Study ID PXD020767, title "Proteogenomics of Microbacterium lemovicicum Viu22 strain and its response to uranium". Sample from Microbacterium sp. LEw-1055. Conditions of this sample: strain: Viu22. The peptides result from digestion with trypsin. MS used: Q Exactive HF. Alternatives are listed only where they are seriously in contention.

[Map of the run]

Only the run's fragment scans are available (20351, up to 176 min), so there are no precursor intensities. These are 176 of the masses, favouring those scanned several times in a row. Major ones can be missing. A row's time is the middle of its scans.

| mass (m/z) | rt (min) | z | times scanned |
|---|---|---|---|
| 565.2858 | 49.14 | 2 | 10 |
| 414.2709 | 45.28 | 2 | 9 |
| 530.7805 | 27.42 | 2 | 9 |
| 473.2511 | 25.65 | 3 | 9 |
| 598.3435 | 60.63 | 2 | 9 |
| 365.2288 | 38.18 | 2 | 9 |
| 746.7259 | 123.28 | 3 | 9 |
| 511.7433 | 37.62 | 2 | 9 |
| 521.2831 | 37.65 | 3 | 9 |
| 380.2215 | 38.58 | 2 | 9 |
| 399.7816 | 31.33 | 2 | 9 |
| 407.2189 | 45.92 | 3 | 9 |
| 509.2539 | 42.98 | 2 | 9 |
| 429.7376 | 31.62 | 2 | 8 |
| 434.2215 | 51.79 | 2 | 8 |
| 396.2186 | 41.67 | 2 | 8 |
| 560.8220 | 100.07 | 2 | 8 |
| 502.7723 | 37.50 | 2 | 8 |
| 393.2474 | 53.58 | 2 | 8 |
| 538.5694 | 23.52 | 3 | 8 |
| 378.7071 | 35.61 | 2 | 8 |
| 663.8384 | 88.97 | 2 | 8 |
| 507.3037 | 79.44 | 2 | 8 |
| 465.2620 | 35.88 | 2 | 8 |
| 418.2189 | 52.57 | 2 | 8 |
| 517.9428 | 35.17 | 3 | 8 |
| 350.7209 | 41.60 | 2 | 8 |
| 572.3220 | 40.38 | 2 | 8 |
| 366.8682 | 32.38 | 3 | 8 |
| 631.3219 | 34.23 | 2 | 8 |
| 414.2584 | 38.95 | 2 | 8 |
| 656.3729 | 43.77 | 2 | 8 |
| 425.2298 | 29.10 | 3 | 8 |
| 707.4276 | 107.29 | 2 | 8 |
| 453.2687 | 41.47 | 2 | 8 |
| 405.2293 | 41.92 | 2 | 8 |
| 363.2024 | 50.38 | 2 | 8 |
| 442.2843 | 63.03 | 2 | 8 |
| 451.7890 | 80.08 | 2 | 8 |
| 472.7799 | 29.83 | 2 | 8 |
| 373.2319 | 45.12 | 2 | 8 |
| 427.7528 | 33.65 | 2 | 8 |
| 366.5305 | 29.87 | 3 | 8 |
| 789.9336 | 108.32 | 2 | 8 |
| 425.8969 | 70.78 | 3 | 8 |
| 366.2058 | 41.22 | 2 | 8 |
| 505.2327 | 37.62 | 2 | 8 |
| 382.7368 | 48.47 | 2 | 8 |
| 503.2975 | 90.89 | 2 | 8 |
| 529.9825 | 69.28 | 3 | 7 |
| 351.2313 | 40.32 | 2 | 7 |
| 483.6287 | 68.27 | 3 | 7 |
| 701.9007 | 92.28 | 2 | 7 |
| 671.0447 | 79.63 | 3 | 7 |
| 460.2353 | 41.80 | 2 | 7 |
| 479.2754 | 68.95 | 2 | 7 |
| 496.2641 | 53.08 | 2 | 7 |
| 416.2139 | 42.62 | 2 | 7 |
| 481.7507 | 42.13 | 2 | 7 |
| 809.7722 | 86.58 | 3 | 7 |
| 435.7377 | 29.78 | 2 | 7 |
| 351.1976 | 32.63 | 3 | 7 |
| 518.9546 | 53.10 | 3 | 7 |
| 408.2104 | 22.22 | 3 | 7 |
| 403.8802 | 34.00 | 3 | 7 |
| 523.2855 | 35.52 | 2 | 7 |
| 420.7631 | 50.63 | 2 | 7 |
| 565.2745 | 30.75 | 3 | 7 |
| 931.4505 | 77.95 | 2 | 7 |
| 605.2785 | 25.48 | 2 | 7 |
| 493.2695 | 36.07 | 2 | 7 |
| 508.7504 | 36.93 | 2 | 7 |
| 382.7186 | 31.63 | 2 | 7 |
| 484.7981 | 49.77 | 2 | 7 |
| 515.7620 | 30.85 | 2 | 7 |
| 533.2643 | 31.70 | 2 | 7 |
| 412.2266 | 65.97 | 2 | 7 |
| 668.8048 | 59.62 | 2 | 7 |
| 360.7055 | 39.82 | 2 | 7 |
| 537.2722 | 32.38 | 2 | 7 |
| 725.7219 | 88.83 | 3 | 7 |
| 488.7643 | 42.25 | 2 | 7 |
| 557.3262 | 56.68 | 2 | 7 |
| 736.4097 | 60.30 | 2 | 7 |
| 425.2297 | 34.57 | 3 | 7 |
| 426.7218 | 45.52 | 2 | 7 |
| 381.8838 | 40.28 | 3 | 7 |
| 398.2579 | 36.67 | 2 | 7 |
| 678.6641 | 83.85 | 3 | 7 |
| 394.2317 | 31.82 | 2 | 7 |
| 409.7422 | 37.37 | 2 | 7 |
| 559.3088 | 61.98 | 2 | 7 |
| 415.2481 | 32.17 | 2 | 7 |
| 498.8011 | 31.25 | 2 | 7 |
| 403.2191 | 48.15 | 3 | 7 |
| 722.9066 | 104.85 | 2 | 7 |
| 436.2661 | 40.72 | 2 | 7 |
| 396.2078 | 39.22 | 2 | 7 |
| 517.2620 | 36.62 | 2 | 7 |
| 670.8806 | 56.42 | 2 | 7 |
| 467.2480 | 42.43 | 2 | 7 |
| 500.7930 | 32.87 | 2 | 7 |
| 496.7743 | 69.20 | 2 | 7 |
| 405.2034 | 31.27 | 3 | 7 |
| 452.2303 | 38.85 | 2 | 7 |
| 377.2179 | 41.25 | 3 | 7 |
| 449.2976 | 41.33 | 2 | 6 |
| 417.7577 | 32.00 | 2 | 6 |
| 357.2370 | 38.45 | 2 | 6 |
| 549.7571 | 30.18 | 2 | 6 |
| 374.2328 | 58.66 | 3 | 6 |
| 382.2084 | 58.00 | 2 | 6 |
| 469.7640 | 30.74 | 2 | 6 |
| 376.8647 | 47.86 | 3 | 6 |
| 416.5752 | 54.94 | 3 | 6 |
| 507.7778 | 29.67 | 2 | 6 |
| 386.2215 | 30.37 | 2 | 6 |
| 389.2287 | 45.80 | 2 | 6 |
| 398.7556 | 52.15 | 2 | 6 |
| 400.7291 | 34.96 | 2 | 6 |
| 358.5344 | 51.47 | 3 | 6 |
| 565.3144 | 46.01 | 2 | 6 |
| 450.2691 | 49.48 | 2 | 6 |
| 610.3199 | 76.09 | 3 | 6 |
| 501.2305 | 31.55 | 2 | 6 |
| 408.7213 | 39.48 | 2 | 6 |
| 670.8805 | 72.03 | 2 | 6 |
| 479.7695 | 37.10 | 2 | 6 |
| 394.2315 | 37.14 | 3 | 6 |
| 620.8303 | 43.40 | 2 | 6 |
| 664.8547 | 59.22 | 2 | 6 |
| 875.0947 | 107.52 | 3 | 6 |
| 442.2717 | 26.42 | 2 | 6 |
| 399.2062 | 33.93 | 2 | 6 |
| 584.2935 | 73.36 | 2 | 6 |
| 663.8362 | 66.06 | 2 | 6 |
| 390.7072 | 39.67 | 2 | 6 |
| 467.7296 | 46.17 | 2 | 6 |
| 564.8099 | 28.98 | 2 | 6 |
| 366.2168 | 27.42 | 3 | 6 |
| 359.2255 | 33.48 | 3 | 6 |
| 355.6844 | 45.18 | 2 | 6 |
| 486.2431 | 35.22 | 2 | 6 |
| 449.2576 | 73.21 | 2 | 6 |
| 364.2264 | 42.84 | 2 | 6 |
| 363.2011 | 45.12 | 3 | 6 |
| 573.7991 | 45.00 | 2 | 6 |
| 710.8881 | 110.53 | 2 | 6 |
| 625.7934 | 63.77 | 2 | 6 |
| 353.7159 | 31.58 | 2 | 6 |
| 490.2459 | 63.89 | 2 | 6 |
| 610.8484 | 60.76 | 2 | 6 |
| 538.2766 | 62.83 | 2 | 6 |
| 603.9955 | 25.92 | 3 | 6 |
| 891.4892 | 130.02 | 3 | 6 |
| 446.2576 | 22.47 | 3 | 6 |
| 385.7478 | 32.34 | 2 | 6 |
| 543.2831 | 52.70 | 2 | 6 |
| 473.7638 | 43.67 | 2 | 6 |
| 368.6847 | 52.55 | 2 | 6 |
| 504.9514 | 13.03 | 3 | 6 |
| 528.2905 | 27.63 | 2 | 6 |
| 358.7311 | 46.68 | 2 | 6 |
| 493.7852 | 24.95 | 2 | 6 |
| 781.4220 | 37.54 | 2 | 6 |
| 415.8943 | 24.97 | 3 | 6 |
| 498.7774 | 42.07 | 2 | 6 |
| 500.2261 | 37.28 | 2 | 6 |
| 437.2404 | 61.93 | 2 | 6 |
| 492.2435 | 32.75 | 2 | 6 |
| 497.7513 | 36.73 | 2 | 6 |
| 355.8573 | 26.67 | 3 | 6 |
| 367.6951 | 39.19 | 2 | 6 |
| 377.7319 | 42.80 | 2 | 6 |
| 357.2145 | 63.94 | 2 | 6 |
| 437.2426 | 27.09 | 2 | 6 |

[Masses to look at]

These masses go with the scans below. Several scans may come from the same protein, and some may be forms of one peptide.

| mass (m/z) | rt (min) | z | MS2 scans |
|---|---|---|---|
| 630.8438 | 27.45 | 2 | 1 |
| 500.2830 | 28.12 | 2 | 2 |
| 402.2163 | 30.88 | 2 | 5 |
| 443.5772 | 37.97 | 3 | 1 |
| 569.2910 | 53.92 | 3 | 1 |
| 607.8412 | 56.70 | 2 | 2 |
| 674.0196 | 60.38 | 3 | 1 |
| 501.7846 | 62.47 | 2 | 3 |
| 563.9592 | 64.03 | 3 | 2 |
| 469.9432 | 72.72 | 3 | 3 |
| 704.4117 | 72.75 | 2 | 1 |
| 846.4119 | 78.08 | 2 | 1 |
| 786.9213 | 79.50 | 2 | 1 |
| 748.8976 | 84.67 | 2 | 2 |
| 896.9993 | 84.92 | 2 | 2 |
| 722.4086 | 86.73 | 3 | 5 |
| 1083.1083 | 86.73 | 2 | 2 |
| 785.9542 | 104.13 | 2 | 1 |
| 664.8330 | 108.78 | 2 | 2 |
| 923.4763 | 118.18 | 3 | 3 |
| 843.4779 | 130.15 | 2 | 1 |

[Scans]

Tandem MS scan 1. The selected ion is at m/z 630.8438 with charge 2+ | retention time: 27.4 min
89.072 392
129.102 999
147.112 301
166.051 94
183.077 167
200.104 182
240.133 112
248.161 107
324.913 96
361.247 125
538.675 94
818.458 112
Ranked matches:
1. AQKDASVAELTK (high, 90%)
Peak assignments: y1-H2O 129.102, y1 147.112, b2-NH3 183.077, b2 200.104, y2 248.161, y3 361.247, y8 818.458

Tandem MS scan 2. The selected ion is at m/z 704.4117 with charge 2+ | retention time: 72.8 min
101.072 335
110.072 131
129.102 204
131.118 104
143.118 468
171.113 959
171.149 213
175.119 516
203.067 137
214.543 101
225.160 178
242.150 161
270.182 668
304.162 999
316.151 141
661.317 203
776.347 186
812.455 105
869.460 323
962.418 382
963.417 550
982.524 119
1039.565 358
Ranked matches:
1. VAVVGLGGLGHMAVK (high, 90%)
Peak assignments: imm(H) 110.072, y1-H2O 129.102, a2 143.118, b2 171.113, b3 270.182, y8 812.455, y9 869.460, y11 1039.565
Further peaks fit a co-eluting peptide: SDLQWDEIDER, 2+, precursor 703.31. Ions: y1 175.119, b2 203.067, y2 304.162, b3 316.151, y5 661.317, y6 776.347, y7 962.418

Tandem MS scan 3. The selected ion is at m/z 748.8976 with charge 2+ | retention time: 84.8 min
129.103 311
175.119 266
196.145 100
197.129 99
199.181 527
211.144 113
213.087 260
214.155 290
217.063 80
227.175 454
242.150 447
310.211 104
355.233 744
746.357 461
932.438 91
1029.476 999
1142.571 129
Ranked matches:
1. LLQLPADWQQER (very high, 99%)
Peak assignments: y1 175.119, a2 199.181, int(LP) 211.144, int(LQ-CO) 214.155, b2 227.175, int(LQ) 242.150, b3 355.233, y5 746.357, y8 1029.476, y9 1142.571

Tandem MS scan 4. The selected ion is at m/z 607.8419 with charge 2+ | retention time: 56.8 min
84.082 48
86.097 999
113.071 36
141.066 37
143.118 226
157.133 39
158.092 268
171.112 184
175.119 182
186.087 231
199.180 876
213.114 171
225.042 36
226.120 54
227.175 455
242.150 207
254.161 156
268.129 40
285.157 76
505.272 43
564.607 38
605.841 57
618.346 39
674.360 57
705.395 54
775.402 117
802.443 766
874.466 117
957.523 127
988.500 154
Ranked matches:
1. LLADPSLTQTR (very high, 99%)
Peak assignments: imm(L/I) 86.097, y1-NH3 158.092, y1 175.119, a2 199.180, b2 227.175, y4 505.272, y5 618.346, y6 705.395, y7 802.443, y9 988.500

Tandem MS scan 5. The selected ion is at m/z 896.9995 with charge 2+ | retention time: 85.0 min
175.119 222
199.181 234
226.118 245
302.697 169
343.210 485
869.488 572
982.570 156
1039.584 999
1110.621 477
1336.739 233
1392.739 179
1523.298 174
Ranked matches:
1. LLSSGPQAGLGEINLPAR (high, 90%)
Peak assignments: y1 175.119, a2 199.181, int(PQ) 226.118, y3 343.210, y8 869.488, y9 982.570, y10 1039.584, y11 1110.621, y14 1392.739

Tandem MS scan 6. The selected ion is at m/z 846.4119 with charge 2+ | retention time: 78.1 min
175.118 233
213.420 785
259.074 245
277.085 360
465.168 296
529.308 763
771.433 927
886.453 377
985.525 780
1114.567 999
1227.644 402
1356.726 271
Ranked matches:
1. TSM[Oxidation]ELEVDEIGPSLR (very high, 99%)
Peak assignments: y1 175.118, int(M[Oxidation]E-H2O) 259.074, int(M[Oxidation]E) 277.085, b4 465.168, y5 529.308, y7 771.433, y8 886.453, y9 985.525, y10 1114.567, y11 1227.644, y12 1356.726

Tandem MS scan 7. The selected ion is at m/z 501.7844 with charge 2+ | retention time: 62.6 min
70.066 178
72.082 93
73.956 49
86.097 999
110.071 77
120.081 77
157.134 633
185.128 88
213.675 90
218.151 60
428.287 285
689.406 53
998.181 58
Ranked matches:
1. ALENFPIAK (very high, 99%)
Peak assignments: imm(P) 70.066, imm(L/I) 86.097, imm(F) 120.081, a2 157.134, b2 185.128, y2 218.151, y4 428.287, y6 689.406

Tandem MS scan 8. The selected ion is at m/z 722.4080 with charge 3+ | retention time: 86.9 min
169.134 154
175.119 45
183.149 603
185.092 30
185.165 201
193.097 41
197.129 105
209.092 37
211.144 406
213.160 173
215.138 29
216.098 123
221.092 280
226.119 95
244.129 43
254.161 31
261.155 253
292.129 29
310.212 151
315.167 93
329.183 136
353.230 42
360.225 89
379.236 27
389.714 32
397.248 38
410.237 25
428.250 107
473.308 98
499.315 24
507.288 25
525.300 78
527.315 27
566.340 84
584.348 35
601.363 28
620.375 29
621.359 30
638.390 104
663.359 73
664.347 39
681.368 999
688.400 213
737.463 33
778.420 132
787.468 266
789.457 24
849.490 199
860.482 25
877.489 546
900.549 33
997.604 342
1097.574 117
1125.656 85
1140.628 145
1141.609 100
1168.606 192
Ranked matches:
1. RPVVNDPVYGAPIVSQLVNK (very high, 99%)
Peak assignments: int(PV-CO) 169.134, int(PI-CO) 183.149, int(IV-CO) 185.165, int(YG-CO) 193.097, int(PV) 197.129, int(PI) 211.144, int(IV) 213.160, int(SQ) 216.098, int(YG) 221.092, int(GAP) 226.119, y2-NH3 244.129, b2 254.161, y2 261.155, int(YGA) 292.129, int(PIV) 310.212, int(VSQ) 315.167, int(SQL) 329.183, b3 353.230, y3 360.225, b7^2 389.714, int(PVVN) 410.237, int(IVSQ) 428.250, y4 473.308, int(PIVSQ) 525.300, b5 566.340, y5 601.363, int(PIVSQL) 638.390, b6-H2O 663.359, b6-NH3 664.347, b6 681.368, y6 688.400, b7 778.420, y7 787.468, a8 849.490, b8 877.489, y8 900.549, y9 997.604, b10 1097.574, y11 1125.656, b11 1168.606

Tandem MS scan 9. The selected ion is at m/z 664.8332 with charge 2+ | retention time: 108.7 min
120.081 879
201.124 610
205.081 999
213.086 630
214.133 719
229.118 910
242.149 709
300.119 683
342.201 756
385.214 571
Ranked matches:
1. IDIQPDSILEDA (high, 90%)
Peak assignments: a2 201.124, y2 205.081, int(PD) 213.086, b2 229.118, int(IQ) 242.149, int(PDS) 300.119, b3 342.201

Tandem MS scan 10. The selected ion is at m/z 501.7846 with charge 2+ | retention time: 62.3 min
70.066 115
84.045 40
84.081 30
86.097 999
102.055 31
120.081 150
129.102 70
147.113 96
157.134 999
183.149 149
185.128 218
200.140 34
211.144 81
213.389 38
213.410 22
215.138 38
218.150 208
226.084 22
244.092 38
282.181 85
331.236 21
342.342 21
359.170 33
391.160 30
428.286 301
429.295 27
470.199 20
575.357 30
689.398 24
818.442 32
The same precursor as scan 7 and at about the same time. Recurring here: that scan's b2, y2, y4 and y6.
Ranked matches:
1. ALENFPIAK (very high, 99%)
Peak assignments: imm(P) 70.066, imm(E-H2O) 84.045, imm(K-NH3) 84.081, imm(L/I) 86.097, imm(E) 102.055, imm(F) 120.081, y1-H2O 129.102, y1 147.113, a2 157.134, int(PI-CO) 183.149, b2 185.128, y2-H2O 200.140, int(PI) 211.144, y2 218.150, int(EN-H2O) 226.084, int(EN) 244.092, int(PIA) 282.181, y3 331.236, int(NFP) 359.170, int(ENF) 391.160, y4 428.286, y5 575.357, y6 689.398, y7 818.442

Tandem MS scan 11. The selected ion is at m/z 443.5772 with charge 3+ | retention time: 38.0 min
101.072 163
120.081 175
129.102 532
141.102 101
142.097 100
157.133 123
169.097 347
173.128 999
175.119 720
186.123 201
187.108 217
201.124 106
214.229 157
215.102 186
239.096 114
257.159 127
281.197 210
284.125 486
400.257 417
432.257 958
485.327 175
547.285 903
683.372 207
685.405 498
Ranked matches:
1. GKLTPADVDGTVR (very high, 99%)
Peak assignments: b3-H2O^2 141.102, b2-NH3 169.097, int(TV-CO) 173.128, y1 175.119, b2 186.123, int(DV-CO) 187.108, int(TV) 201.124, int(DV) 215.102, y2-NH3 257.159, b3-H2O 281.197, int(PAD) 284.125, b4 400.257, y4 432.257, y5 547.285, b7 683.372

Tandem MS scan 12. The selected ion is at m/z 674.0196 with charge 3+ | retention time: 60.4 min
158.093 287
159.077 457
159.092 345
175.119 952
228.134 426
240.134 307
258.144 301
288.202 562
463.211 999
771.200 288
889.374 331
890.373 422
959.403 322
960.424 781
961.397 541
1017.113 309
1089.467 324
Ranked matches: unassigned

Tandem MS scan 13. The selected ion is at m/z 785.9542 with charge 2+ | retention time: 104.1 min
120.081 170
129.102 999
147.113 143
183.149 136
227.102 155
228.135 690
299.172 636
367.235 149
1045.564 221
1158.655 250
Ranked matches:
1. LNALLNGVTDIVTAR as its M+1 isotope (high, 90%)
Peak assignments: b2 228.135, b3 299.172, y10 1045.564, y11 1158.655

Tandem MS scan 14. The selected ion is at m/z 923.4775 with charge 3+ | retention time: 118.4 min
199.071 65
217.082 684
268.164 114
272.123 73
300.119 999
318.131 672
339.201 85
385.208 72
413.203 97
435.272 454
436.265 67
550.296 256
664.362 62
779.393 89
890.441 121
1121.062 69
Ranked matches:
1. TDTLPPGLALDDLSAEIRPQDDLFR (high, 90%)
Peak assignments: b2-H2O 199.071, b2 217.082, int(PGL) 268.164, b3-H2O 300.119, b3 318.131, int(PGLA) 339.201, b4-H2O 413.203, y3 435.272, y4 550.296, y7 890.441

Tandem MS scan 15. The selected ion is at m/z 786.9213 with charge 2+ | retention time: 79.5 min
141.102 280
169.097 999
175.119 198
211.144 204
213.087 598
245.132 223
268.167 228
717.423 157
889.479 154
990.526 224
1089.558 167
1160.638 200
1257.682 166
Ranked matches:
1. MLAPAVTGDSGVVSLR (high, 90%)
Peak assignments: y1 175.119, b2 245.132, int(PAV) 268.167, y7 717.423, y9 889.479, y10 990.526, y12 1160.638, y13 1257.682

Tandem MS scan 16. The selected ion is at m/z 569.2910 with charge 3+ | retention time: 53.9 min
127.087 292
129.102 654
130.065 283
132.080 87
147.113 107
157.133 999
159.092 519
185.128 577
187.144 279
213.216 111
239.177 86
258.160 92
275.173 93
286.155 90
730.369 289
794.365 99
Ranked matches:
1. ALVWAGDAKGDVTM[Oxidation]GAK (high, 90%)
Peak assignments: y1-H2O 129.102, y1 147.113, a2 157.133, imm(W) 159.092, b2 185.128, int(VW-CO) 258.160, y3 275.173, int(VW) 286.155, y8-CH4SO 730.369, y8 794.365

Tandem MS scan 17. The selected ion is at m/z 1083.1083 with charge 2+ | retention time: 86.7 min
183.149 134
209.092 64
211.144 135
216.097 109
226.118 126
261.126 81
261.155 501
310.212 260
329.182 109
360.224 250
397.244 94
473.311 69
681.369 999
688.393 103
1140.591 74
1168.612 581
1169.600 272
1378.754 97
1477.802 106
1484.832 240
The same neutral mass as scan 8, in a different charge state and at about the same time. The peaks in common include scan 8's b6, b11, y2, y3, y4 and y6.
Ranked matches:
1. RPVVNDPVYGAPIVSQLVNK (high, 90%)
Peak assignments: int(PI-CO) 183.149, int(PI) 211.144, int(SQ) 216.097, int(GAP) 226.118, y2 261.155, int(PIV) 310.212, int(SQL) 329.182, y3 360.224, int(PIVS) 397.244, y4 473.311, b6 681.369, y6 688.393, b11 1168.612, b13 1378.754, b14 1477.802, y14 1484.832

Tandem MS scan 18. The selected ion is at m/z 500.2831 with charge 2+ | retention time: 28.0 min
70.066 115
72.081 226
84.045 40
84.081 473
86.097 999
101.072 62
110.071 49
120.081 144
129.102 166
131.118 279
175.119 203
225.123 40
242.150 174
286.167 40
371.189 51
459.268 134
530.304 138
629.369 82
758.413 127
Ranked matches:
1. IQEVAGQVR (very high, 99%)
Peak assignments: imm(V) 72.081, imm(E-H2O) 84.045, imm(L/I) 86.097, imm(Q) 101.072, y1 175.119, b2-NH3 225.123, b2 242.150, b3 371.189, y4 459.268, y5 530.304, y6 629.369, y7 758.413

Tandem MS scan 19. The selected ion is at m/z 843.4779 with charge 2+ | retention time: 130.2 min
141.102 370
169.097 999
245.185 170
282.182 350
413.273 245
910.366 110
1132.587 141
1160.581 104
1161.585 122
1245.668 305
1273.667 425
Ranked matches:
1. SGIELFEREVIPALI (low, 60%)
Peak assignments: y2 245.185, int(IPA) 282.182, y4 413.273, b10 1160.581, b10+i 1161.585, b11 1273.667

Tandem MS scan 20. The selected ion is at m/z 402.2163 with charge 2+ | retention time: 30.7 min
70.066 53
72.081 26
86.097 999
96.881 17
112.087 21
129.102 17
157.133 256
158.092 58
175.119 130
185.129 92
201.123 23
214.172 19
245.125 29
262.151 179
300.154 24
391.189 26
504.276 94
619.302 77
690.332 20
Ranked matches:
1. LADLESR (very high, 99%)
Peak assignments: imm(L/I) 86.097, imm(R-NH3) 112.087, a2 157.133, y1-NH3 158.092, y1 175.119, b2 185.129, y2-NH3 245.125, y2 262.151, b3 300.154, y3 391.189, y4 504.276, y5 619.302, y6 690.332

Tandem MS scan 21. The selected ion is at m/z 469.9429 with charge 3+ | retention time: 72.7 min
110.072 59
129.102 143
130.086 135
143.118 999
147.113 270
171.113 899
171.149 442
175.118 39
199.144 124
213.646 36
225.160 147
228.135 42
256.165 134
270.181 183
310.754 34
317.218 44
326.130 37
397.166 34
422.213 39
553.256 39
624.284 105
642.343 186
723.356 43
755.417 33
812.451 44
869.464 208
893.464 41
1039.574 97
Same neutral mass as scan 2, at another charge and at about the same time. Recurring here: scan 2's b2, b3, y8, y9 and y11.
Ranked matches:
1. VAVVGLGGLGHMAVK (very high, 99%)
Peak assignments: imm(H) 110.072, y1-H2O 129.102, y1-NH3 130.086, a2 143.118, y1 147.113, b2 171.113, int(VV-CO) 171.149, int(VV) 199.144, int(GLG) 228.135, int(VVG) 256.165, b3 270.181, y3 317.218, int(GHM) 326.130, int(GHMA) 397.166, y6 642.343, y7 755.417, y8 812.451, y9 869.464, y11 1039.574

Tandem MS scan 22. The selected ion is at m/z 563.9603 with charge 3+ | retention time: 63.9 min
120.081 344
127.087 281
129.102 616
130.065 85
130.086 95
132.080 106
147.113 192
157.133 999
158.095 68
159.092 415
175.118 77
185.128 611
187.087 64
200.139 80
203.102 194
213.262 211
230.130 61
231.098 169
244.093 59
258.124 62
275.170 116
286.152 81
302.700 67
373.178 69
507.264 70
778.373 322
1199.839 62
Compared with scan 16, the neutral mass is about 15.99 Da lighter. Shared peaks include that scan's b2, y1 and y3. Moved by the same mass: that scan's y8 to 778.373.
Ranked matches:
1. ALVWAGDAKGDVTMGAK (high, 90%)
Peak assignments: y1-H2O 129.102, y1-NH3 130.086, y1 147.113, a2 157.133, imm(W) 159.092, b2 185.128, y2-H2O 200.139, int(WA-CO) 230.130, int(AGD) 244.093, int(WA) 258.124, y3 275.170, y5 507.264, y8 778.373

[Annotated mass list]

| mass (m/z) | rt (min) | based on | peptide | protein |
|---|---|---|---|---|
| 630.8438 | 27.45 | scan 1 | AQKDASVAELTK | rplJ |
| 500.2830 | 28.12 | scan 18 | IQEVAGQVR | - |
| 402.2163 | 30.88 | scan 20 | LADLESR | rplJ |
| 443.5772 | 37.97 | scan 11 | GKLTPADVDGTVR | - |
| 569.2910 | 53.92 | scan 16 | ALVWAGDAKGDVTM[Oxidation]GAK | - |
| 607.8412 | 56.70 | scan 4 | LLADPSLTQTR | - |
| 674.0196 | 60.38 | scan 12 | no label | - |
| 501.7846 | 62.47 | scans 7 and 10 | ALENFPIAK | aspA |
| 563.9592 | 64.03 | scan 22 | ALVWAGDAKGDVTMGAK | - |
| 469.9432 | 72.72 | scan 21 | VAVVGLGGLGHMAVK | alcohol dehydrogenase (NADP(+)) (A0A4Y3QQ24) |
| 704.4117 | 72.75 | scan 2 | VAVVGLGGLGHMAVK | alcohol dehydrogenase (NADP(+)) (A0A4Y3QQ24) |
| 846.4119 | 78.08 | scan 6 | TSM[Oxidation]ELEVDEIGPSLR | - |
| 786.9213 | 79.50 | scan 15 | MLAPAVTGDSGVVSLR | - |
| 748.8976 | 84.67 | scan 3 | LLQLPADWQQER | - |
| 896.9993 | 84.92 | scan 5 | LLSSGPQAGLGEINLPAR | a variant or close relative of aspA |
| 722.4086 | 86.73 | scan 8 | RPVVNDPVYGAPIVSQLVNK | - |
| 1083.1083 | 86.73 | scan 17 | RPVVNDPVYGAPIVSQLVNK | - |
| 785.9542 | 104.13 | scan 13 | LNALLNGVTDIVTAR as its M+1 isotope | - |
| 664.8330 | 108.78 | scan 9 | IDIQPDSILEDA | - |
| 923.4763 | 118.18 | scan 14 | TDTLPPGLALDDLSAEIRPQDDLFR | - |
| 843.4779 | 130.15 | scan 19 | SGIELFEREVIPALI (uncertain) | - |

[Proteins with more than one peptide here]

- Scans 1 and 20: 2 peptides of Large ribosomal subunit protein uL10 (rplJ, A0A2T7WY59, Microbacterium testaceum). These scans cover residues 2-13 and 121-127 of its 171 residues.
- Scans 5, 7 and 10: 2 peptides of Aspartate ammonia-lyase (aspA, A0A147EXX7, Microbacterium testaceum) or of its close relatives.